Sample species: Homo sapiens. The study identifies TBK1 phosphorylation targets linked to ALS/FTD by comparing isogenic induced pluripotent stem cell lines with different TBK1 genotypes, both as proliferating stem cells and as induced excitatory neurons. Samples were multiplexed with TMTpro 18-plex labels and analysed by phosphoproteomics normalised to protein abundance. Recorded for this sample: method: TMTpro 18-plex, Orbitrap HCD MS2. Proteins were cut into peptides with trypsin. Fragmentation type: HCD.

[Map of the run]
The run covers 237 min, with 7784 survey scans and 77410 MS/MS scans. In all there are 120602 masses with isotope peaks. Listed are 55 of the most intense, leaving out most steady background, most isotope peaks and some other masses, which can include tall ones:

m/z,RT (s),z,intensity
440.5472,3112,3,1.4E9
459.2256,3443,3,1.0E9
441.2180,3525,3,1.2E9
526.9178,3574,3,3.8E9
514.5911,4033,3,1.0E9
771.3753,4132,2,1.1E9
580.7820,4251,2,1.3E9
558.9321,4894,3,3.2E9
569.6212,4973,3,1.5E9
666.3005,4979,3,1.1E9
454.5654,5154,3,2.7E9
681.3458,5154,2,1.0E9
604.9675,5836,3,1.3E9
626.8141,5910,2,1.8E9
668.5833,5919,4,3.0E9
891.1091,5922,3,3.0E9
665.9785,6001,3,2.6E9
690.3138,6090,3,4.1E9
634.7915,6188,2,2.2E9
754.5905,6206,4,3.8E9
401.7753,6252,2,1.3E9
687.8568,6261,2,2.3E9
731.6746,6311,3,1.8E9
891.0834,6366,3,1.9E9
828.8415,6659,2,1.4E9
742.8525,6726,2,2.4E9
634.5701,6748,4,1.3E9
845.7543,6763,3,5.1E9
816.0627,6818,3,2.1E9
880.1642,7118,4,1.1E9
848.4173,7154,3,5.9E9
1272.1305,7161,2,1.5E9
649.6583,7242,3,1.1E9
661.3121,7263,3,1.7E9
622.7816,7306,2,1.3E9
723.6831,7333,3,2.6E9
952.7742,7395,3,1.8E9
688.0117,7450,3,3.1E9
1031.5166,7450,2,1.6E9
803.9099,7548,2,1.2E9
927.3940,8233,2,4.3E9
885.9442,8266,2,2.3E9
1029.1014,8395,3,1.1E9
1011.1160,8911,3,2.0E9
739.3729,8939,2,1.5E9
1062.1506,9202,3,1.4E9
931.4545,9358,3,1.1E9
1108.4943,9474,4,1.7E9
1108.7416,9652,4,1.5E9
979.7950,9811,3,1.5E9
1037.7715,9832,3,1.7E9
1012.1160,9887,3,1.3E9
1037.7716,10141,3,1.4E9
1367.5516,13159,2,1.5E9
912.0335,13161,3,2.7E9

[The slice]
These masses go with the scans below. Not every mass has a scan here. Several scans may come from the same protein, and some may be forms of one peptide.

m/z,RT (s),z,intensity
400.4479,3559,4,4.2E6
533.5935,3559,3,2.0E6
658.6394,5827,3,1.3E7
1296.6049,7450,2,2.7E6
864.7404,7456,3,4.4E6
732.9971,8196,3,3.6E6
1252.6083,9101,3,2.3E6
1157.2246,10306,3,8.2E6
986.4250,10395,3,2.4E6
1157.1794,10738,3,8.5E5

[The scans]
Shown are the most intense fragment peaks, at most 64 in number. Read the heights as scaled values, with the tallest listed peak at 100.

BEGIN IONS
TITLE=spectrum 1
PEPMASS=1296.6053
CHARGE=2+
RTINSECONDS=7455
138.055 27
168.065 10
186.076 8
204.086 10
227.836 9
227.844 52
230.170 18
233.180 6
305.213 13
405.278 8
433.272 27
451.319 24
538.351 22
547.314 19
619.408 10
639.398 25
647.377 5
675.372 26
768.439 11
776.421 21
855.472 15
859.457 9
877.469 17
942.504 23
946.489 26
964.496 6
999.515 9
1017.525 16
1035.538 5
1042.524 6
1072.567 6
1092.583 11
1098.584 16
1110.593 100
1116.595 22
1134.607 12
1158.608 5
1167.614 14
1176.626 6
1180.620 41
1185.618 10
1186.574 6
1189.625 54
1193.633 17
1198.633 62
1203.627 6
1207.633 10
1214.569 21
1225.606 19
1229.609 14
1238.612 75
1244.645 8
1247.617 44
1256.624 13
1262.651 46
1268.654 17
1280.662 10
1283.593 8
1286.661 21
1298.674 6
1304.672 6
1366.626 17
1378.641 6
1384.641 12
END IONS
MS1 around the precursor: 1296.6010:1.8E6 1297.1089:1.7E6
Peptide: [TMTpro]-QNQTTS[Phospho]AVST[Phospho]PASSETSK[TMTpro]
How sure: 80%
Other candidates: [TMTpro]-QNQTTSAVS[Phospho]T[Phospho]PASSETSK[TMTpro] (15%)
Protein: E3 SUMO-protein ligase RanBP2 (RANBP2, P49792)
Assignments (top candidate): 305.213 is cleaved tag, 405.278 is a1, 433.272 is b1, 451.319 is y1, 538.351 is y2, 547.314 is b2, 639.398 is y3, 647.377 is a3, 675.372 is b3, 768.439 is y4, 776.421 is b4, 855.472 is y5, 859.457 is b5-H2O, 877.469 is b5, 942.504 is y6, 946.489 is b6-H3PO4, 1017.525 is b7-H3PO4, 1092.583 is y8-H2O, 1110.593 is y8, 1116.595 is b8-H3PO4, 1186.574 is a8, 1193.633 is y9-H3PO4, 1203.627 is b9-H3PO4, 1214.569 is b8, 1247.617 is parent-H3PO4^2, 1280.662 is y10-H3PO4, 1283.593 is b9-H2O, 1378.641 is y10, 1384.641 is b10-H3PO4

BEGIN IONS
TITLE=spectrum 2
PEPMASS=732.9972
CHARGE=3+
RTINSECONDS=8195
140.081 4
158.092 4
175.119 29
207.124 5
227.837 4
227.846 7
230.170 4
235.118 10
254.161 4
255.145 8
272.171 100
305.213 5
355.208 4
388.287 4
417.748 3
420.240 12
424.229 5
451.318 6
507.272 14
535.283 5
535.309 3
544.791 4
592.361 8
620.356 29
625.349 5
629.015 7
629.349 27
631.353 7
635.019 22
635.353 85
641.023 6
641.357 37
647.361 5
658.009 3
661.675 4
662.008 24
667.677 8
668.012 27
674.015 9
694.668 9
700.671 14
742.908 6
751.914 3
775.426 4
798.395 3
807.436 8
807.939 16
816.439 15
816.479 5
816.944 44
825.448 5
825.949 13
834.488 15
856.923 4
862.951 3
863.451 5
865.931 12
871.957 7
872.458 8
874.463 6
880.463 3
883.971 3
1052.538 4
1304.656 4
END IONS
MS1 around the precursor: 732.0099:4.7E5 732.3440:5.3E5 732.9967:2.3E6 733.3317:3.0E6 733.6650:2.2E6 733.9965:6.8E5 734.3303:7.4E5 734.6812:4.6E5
Peptide: [TMTpro]-DSLITPHVS[Phospho]RS[Phospho]ST[Phospho]PR
How sure: 35%
Other candidates: [TMTpro]-DSLITPHVSRS[Phospho]S[Phospho]T[Phospho]PR (25%); [TMTpro]-DSLITPHVS[Phospho]RSS[Phospho]T[Phospho]PR (20%)
Protein: E3 SUMO-protein ligase RanBP2 (RANBP2, P49792) (or a close relative), if the peptide is right
Assignments (top candidate): 158.092 is y1-NH3, 175.119 is y1, 254.161 is y2-H2O, 255.145 is y2-NH3, 272.171 is y2, 305.213 is cleaved tag, 355.208 is y3-H3PO4, 420.240 is b1, 507.272 is b2, 592.361 is a3, 620.356 is b3, 816.479 is b5-H2O, 834.488 is b5

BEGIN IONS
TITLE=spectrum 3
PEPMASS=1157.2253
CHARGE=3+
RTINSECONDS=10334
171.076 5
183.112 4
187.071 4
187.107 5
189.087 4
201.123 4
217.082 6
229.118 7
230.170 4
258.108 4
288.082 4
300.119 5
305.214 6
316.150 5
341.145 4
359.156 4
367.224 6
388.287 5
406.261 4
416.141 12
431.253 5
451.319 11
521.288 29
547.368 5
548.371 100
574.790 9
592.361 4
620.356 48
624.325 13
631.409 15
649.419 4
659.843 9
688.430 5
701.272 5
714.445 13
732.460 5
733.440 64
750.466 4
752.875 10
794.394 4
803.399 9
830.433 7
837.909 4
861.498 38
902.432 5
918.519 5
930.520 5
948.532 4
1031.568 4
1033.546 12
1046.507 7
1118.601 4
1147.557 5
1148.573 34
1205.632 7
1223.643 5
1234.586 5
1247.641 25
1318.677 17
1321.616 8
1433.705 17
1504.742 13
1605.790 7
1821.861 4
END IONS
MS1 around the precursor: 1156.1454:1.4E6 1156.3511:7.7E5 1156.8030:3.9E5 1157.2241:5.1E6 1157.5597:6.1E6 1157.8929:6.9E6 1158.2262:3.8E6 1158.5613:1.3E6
Peptide: [TMTpro]-TDVIQGDDVADATSEVEVSSTSETT[Phospho]PK[TMTpro]
How sure: 70%
Other candidates: [TMTpro]-TDVIQGDDVADATSEVEVSSTSET[Phospho]TPK[TMTpro] (20%); [TMTpro]-TDVIQGDDVADATSEVEVSSTS[Phospho]ETTPK[TMTpro] (5%)
Protein: E3 SUMO-protein ligase RanBP2 (RANBP2, P49792)
Assignments (top candidate): 171.076 is int TS-H2O, 187.071 is int AD, 187.107 is int VS, 189.087 is int TS, 201.123 is int EV-CO, 217.082 is int SE, 229.118 is int EV, 258.108 is int ADA, 288.082 is int GDD, 305.214 is cleaved tag, 316.150 is int SEV, 359.156 is int ADAT, 406.261 is b1, 416.141 is int QGDD, 431.253 is y5-H3PO4^2, 451.319 is y1, 521.288 is b2, 548.371 is y2, 592.361 is a3, 620.356 is b3, 631.409 is y3-H3PO4, 732.460 is y4-H3PO4, 733.440 is b4, 830.433 is y4, 861.498 is b5, 918.519 is b6, 948.532 is y6-H3PO4, 1033.546 is b7, 1046.507 is y6, 1147.557 is y7, 1148.573 is b8, 1223.643 is y9-H3PO4, 1234.586 is y8, 1247.641 is b9, 1318.677 is b10, 1321.616 is y9, 1433.705 is b11, 1504.742 is b12, 1605.790 is b13, 1821.861 is b15

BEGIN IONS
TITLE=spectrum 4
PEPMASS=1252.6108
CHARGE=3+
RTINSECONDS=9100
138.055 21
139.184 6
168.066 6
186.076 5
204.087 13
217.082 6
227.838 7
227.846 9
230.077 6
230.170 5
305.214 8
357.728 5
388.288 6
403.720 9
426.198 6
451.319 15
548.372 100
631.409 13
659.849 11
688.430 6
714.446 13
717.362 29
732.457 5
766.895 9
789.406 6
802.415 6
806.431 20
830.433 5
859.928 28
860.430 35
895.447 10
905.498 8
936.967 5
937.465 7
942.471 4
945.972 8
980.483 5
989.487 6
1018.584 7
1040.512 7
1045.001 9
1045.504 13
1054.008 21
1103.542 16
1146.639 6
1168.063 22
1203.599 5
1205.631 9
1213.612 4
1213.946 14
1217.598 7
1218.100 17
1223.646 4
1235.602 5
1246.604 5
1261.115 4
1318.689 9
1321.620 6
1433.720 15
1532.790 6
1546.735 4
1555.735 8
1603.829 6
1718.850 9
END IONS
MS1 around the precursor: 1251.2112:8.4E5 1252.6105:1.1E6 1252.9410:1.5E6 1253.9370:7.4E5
Peptide: [TMTpro]-ERTDVIQGDDVADATSEVEVSSTSETT[Phospho]PK[TMTpro] at M+1
How sure: 98%
Other candidates: none
Protein: E3 SUMO-protein ligase RanBP2 (RANBP2, P49792)
Assignments: 217.082 is int TD, 305.214 is cleaved tag, 403.720 is b4^2, 451.319 is y1, 548.372 is y2, 631.409 is y3-H3PO4, 659.849 is b9^2, 717.362 is b10^2, 732.457 is y4-H3PO4, 766.895 is b11^2, 789.406 is b4-NH3, 802.415 is b12^2, 806.431 is b4, 830.433 is y4, 859.928 is b13^2, 860.430 is b13^2 iso1, 895.447 is b14^2, 905.498 is b5, 936.967 is b15-H2O^2, 937.465 is b15-NH3^2, 945.972 is b15^2, 980.483 is b16-H2O^2, 989.487 is b16^2, 1018.584 is b6, 1045.001 is b17-H2O^2, 1045.504 is b17-NH3^2, 1054.008 is b17^2, 1103.542 is b18^2, 1146.639 is b7, 1168.063 is b19^2, 1217.598 is b20^2, 1218.100 is b20^2 iso1, 1223.646 is y9-H3PO4, 1246.604 is parent-NH3^3, 1261.115 is b21^2, 1318.689 is b9, 1321.620 is y9, 1433.720 is b10, 1532.790 is b11, 1603.829 is b12, 1718.850 is b13

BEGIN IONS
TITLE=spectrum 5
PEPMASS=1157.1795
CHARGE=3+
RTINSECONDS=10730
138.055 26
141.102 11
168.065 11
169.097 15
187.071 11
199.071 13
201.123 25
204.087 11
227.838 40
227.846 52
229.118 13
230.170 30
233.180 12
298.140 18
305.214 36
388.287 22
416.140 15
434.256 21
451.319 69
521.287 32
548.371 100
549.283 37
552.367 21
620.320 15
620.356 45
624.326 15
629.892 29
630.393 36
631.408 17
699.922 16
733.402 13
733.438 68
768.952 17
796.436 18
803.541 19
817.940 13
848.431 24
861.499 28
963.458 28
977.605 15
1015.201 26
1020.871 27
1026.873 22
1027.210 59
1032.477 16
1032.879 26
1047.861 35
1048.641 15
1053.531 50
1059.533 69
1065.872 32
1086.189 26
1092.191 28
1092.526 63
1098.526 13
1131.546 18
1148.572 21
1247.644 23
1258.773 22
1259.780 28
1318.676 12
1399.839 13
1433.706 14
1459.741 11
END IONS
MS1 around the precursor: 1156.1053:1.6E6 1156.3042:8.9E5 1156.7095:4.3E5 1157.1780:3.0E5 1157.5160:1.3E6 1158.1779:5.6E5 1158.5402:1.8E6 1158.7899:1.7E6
Peptide: [TMTpro]-EDALDDS[Phospho]VSS[Phospho]S[Phospho]SVHAS[Phospho]PLASSPVRK[TMTpro]
How sure: 30%
Other candidates: [TMTpro]-EDALDDS[Phospho]VS[Phospho]SS[Phospho]SVHAS[Phospho]PLASSPVRK[TMTpro] (20%); [TMTpro]-EDALDDSVS[Phospho]S[Phospho]S[Phospho]SVHAS[Phospho]PLASSPVRK[TMTpro] (15%); [TMTpro]-EDALDDS[Phospho]VS[Phospho]S[Phospho]SSVHAS[Phospho]PLASSPVRK[TMTpro] (10%)
Protein: E3 SUMO-protein ligase RanBP2 (RANBP2, P49792) (or a close relative), if the peptide is right
Assignments (top candidate): 305.214 is cleaved tag, 434.256 is b1, 451.319 is y1, 521.287 is a2, 549.283 is b2, 620.320 is b3, 629.892 is y9^2, 630.393 is y9^2 iso1, 699.922 is y11-H3PO4^2, 733.402 is b4, 803.541 is y4, 848.431 is b5, 861.499 is y14-H3PO4^2, 963.458 is b6, 977.605 is y6, 1032.477 is b7-H3PO4, 1048.641 is y7, 1131.546 is b8-H3PO4, 1258.773 is y9, 1259.780 is y9 iso1

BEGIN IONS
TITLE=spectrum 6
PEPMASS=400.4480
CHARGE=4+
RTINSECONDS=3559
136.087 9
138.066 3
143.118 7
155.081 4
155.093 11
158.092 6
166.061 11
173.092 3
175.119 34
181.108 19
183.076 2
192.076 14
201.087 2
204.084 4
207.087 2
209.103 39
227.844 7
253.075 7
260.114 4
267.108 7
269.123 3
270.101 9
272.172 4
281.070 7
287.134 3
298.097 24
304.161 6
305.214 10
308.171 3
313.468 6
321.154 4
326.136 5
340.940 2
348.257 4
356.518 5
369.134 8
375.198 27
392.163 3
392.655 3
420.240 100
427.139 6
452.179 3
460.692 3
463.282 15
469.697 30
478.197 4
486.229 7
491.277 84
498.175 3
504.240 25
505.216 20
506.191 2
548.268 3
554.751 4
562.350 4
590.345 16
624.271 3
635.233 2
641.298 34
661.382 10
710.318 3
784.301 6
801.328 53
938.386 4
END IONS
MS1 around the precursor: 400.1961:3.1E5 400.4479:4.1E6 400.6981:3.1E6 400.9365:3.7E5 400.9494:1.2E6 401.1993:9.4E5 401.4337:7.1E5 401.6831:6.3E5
Peptide: [TMTpro]-DAVAHC[Carbamidomethyl]HEAER
How sure: 99%
Other candidates: none
Protein: E3 SUMO-protein ligase RanBP2 (RANBP2, P49792) (or a close relative)
Assignments: 158.092 is y1-NH3, 173.092 is int EA-CO, 175.119 is y1, 181.108 is int AH-CO, 183.076 is int EA-H2O, 201.087 is int EA, 209.103 is int AH, 267.108 is int HE, 270.101 is int HC[Carbamidomethyl]-CO, 287.134 is y2-NH3, 298.097 is int HC[Carbamidomethyl], 304.161 is y2, 305.214 is cleaved tag, 308.171 is int VAH, 313.468 is y7^3, 321.154 is y5^2, 369.134 is int AHC[Carbamidomethyl], 375.198 is y3, 392.163 is y6-H2O^2, 392.655 is y6-NH3^2, 420.240 is b1, 427.139 is int C[Carbamidomethyl]HE, 460.692 is y7-H2O^2, 463.282 is a2, 469.697 is y7^2, 486.229 is y4-H2O, 491.277 is b2, 498.175 is int C[Carbamidomethyl]HEA, 504.240 is y4, 505.216 is y8^2, 506.191 is int AHC[Carbamidomethyl]H, 548.268 is b7^2, 554.751 is y9^2, 562.350 is a3, 590.345 is b3, 624.271 is y5-NH3, 641.298 is y5, 661.382 is b4, 784.301 is y6-NH3, 801.328 is y6, 938.386 is y7

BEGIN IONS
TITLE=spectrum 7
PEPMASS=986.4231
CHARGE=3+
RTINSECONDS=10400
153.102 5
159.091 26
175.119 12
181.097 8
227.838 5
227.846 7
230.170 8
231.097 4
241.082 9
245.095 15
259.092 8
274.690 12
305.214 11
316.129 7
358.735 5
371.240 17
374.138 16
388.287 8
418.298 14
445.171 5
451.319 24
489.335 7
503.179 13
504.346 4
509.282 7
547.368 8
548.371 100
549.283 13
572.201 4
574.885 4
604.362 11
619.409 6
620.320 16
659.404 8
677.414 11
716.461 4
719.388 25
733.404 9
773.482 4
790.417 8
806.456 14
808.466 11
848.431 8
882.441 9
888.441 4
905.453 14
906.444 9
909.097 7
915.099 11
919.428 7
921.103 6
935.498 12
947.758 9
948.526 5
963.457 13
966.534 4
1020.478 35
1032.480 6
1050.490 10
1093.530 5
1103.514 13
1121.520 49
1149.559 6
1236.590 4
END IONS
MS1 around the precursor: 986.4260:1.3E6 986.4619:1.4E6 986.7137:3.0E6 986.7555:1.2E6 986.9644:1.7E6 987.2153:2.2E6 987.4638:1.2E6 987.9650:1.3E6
Peptide: [TMTpro]-EDALDDSVSSSS[Phospho]VHAS[Phospho]PLASS[Phospho]PVR
How sure: 15%
Other candidates: [TMTpro]-EDALDDSVSSS[Phospho]S[Phospho]VHASPLASS[Phospho]PVR (15%); [TMTpro]-EDALDDSVSS[Phospho]SS[Phospho]VHASPLASS[Phospho]PVR (10%); [TMTpro]-EDALDDSVSSS[Phospho]SVHAS[Phospho]PLASS[Phospho]PVR (5%)
Protein: E3 SUMO-protein ligase RanBP2 (RANBP2, P49792) (or a close relative), if the peptide is right
Assignments (top candidate): 175.119 is y1, 305.214 is cleaved tag, 371.240 is y3, 549.283 is b2, 620.320 is b3, 733.404 is b4, 808.466 is y8-H3PO4, 848.431 is b5, 888.441 is y8-H2O, 906.444 is y8, 963.457 is b6, 1032.480 is b7-H2O, 1050.490 is b7, 1149.559 is b8, 1236.590 is b9

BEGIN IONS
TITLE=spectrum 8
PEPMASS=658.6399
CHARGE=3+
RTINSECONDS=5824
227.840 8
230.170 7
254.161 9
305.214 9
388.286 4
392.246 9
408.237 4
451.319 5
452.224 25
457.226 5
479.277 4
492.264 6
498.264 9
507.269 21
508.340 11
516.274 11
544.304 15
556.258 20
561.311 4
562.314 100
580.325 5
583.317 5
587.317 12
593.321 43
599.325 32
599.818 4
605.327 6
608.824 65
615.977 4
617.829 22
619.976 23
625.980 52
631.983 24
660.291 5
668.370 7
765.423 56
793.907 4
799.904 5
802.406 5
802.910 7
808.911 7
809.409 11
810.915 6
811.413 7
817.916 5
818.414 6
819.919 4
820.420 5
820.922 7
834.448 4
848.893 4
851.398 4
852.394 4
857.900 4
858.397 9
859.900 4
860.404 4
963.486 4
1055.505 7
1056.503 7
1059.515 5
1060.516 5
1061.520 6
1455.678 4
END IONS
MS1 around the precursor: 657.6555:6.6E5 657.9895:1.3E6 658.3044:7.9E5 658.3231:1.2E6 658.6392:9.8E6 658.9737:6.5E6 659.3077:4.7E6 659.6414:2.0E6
Peptide: [TMTpro]-SST[Phospho]PRES[Phospho]PC[Carbamidomethyl]GK[TMTpro]
How sure: 99%
Other candidates: none
Protein: E3 SUMO-protein ligase RanBP2 (RANBP2, P49792) (or a close relative)
Assignments: 254.161 is int PR, 305.214 is cleaved tag, 392.246 is b1, 408.237 is b5-H3PO4^2, 451.319 is y1, 457.226 is b5^2, 479.277 is b2, 508.340 is y2, 556.258 is b7-H3PO4^2, 562.314 is b3-H3PO4, 608.824 is y8-H3PO4^2, 625.980 is parent-H3PO4^3, 660.291 is b3, 668.370 is y3, 765.423 is y4, 834.448 is y5-H3PO4, 963.486 is y6-H3PO4

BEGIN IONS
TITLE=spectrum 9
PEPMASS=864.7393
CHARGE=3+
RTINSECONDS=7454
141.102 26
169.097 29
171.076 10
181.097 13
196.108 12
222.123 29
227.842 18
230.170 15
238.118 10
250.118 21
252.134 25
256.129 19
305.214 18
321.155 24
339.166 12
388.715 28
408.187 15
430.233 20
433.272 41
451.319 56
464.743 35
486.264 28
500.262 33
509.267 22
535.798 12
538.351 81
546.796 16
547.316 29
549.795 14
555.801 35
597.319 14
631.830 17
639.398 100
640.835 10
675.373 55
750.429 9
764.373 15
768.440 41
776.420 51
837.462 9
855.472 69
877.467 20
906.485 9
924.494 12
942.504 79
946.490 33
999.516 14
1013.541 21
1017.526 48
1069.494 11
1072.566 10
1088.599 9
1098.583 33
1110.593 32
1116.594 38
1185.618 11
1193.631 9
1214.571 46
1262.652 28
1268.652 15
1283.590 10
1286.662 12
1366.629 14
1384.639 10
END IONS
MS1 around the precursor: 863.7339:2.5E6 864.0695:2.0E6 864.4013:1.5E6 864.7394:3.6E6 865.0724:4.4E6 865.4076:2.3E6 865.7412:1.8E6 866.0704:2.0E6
Peptide: [TMTpro]-QNQTTS[Phospho]AVST[Phospho]PASSETSK[TMTpro]
How sure: 85%
Other candidates: [TMTpro]-QNQTT[Phospho]SAVST[Phospho]PASSETSK[TMTpro] (10%)
Protein: E3 SUMO-protein ligase RanBP2 (RANBP2, P49792)
Assignments (top candidate): 141.102 is int PA-CO, 169.097 is int PA, 238.118 is int PAS-H2O, 256.129 is int PAS, 305.214 is cleaved tag, 433.272 is b1, 451.319 is y1, 538.351 is y2, 546.796 is y8-H2O^2, 547.316 is b2, 555.801 is y8^2, 597.319 is y9-H3PO4^2, 639.398 is y3, 640.835 is y10-H3PO4^2, 675.373 is b3, 750.429 is y4-H2O, 768.440 is y4, 776.420 is b4, 837.462 is y5-H2O, 855.472 is y5, 877.467 is b5, 924.494 is y6-H2O, 942.504 is y6, 946.490 is b6-H3PO4, 1013.541 is y7, 1017.526 is b7-H3PO4, 1110.593 is y8, 1116.594 is b8-H3PO4, 1193.631 is y9-H3PO4, 1214.571 is b8, 1283.590 is b9-H2O, 1384.639 is b10-H3PO4

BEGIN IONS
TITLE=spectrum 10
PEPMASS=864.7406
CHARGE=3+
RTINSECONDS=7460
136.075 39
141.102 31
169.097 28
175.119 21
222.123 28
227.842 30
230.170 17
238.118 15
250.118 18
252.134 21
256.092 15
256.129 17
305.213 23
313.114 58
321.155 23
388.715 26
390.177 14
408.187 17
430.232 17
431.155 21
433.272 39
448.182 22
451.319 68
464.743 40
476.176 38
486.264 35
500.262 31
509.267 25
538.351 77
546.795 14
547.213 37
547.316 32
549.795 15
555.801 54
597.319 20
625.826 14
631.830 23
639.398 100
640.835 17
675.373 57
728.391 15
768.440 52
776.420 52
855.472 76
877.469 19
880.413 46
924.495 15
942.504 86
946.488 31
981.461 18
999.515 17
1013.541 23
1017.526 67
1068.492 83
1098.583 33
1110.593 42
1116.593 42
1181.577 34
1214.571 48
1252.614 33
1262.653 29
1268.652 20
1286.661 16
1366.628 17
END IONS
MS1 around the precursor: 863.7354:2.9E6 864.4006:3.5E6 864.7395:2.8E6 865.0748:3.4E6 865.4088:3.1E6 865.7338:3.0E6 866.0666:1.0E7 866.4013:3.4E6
The same precursor as scan 9 and at about the same time. Shared peaks include that scan's y2, y3, y4, y5, y6, y7, y8 and y8^2.
Peptide: [TMTpro]-QNQTTS[Phospho]AVST[Phospho]PASSETSK[TMTpro]
How sure: 85%
Other candidates: [TMTpro]-QNQTT[Phospho]SAVST[Phospho]PASSETSK[TMTpro] (15%)
Protein: E3 SUMO-protein ligase RanBP2 (RANBP2, P49792)
Assignments (top candidate): 141.102 is int PA-CO, 169.097 is int PA, 238.118 is int PAS-H2O, 256.129 is int PAS, 305.213 is cleaved tag, 433.272 is b1, 451.319 is y1, 538.351 is y2, 546.795 is y8-H2O^2, 547.316 is b2, 555.801 is y8^2, 597.319 is y9-H3PO4^2, 639.398 is y3, 640.835 is y10-H3PO4^2, 675.373 is b3, 768.440 is y4, 776.420 is b4, 855.472 is y5, 877.469 is b5, 924.495 is y6-H2O, 942.504 is y6, 946.488 is b6-H3PO4, 1013.541 is y7, 1017.526 is b7-H3PO4, 1110.593 is y8, 1116.593 is b8-H3PO4, 1214.571 is b8

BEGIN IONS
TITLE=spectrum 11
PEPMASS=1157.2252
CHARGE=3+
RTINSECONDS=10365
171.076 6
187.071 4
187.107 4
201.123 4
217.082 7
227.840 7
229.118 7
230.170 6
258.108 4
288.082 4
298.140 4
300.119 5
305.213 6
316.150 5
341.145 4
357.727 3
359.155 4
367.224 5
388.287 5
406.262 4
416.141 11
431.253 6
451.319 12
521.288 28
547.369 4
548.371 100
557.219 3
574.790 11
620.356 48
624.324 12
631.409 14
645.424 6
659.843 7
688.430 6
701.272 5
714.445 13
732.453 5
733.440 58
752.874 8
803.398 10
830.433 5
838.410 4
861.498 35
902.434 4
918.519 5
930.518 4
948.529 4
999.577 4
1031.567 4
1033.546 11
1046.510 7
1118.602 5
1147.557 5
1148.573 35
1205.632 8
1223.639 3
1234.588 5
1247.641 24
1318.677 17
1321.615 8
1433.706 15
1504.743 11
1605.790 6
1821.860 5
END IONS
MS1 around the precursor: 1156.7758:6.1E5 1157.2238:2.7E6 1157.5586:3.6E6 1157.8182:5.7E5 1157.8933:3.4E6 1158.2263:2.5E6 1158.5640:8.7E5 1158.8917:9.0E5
Peptide: [TMTpro]-TDVIQGDDVADATSEVEVSSTSETT[Phospho]PK[TMTpro]
How sure: 98%
Other candidates: none
Protein: E3 SUMO-protein ligase RanBP2 (RANBP2, P49792)
Assignments: 187.071 is int AD, 187.107 is int VS, 201.123 is int EV-CO, 217.082 is int SE, 229.118 is int EV, 258.108 is int ADA, 288.082 is int GDD, 298.140 is int SEV-H2O, 305.213 is cleaved tag, 316.150 is int SEV, 359.155 is int ADAT, 406.262 is b1, 416.141 is int QGDD, 431.253 is y5-H3PO4^2, 451.319 is y1, 521.288 is b2, 548.371 is y2, 620.356 is b3, 631.409 is y3-H3PO4, 732.453 is y4-H3PO4, 733.440 is b4, 830.433 is y4, 861.498 is b5, 918.519 is b6, 948.529 is y6-H3PO4, 1033.546 is b7, 1046.510 is y6, 1147.557 is y7, 1148.573 is b8, 1223.639 is y9-H3PO4, 1234.588 is y8, 1247.641 is b9, 1318.677 is b10, 1321.615 is y9, 1433.706 is b11, 1504.743 is b12, 1605.790 is b13, 1821.860 is b15

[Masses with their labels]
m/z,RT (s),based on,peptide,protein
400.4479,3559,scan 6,[TMTpro]-DAVAHC[Carbamidomethyl]HEAER,RANBP2 (or a close relative)
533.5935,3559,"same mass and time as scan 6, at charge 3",[TMTpro]-DAVAHC[Carbamidomethyl]HEAER,RANBP2 (or a close relative)
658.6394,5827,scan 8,[TMTpro]-SST[Phospho]PRES[Phospho]PC[Carbamidomethyl]GK[TMTpro],RANBP2 (or a close relative)
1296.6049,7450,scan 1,[TMTpro]-QNQTTS[Phospho]AVST[Phospho]PASSETSK[TMTpro] (site uncertain),RANBP2
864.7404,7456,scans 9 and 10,[TMTpro]-QNQTTS[Phospho]AVST[Phospho]PASSETSK[TMTpro] (site uncertain),RANBP2
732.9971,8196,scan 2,[TMTpro]-DSLITPHVS[Phospho]RS[Phospho]ST[Phospho]PR (only a guess),"RANBP2 (or a close relative), if the peptide is right"
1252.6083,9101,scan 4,[TMTpro]-ERTDVIQGDDVADATSEVEVSSTSETT[Phospho]PK[TMTpro] at M+1,RANBP2
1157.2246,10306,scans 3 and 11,[TMTpro]-TDVIQGDDVADATSEVEVSSTSETT[Phospho]PK[TMTpro],RANBP2
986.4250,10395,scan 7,[TMTpro]-EDALDDSVSSSS[Phospho]VHAS[Phospho]PLASS[Phospho]PVR (only a guess),"RANBP2 (or a close relative), if the peptide is right"
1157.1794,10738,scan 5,[TMTpro]-EDALDDS[Phospho]VSS[Phospho]S[Phospho]SVHAS[Phospho]PLASSPVRK[TMTpro] (only a guess),"RANBP2 (or a close relative), if the peptide is right"

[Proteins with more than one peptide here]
- Scans 1, 3, 4, 6, 8, 9, 10 and 11: 5 peptides of E3 SUMO-protein ligase RanBP2 (RANBP2, P49792). These scans cover residues 183-193, 1635-1652, 2456-2466 and 2478-2506 of its 3224 residues. 2 of the peptides could also come from a close relative. Scans 2, 5 and 7 may belong here too.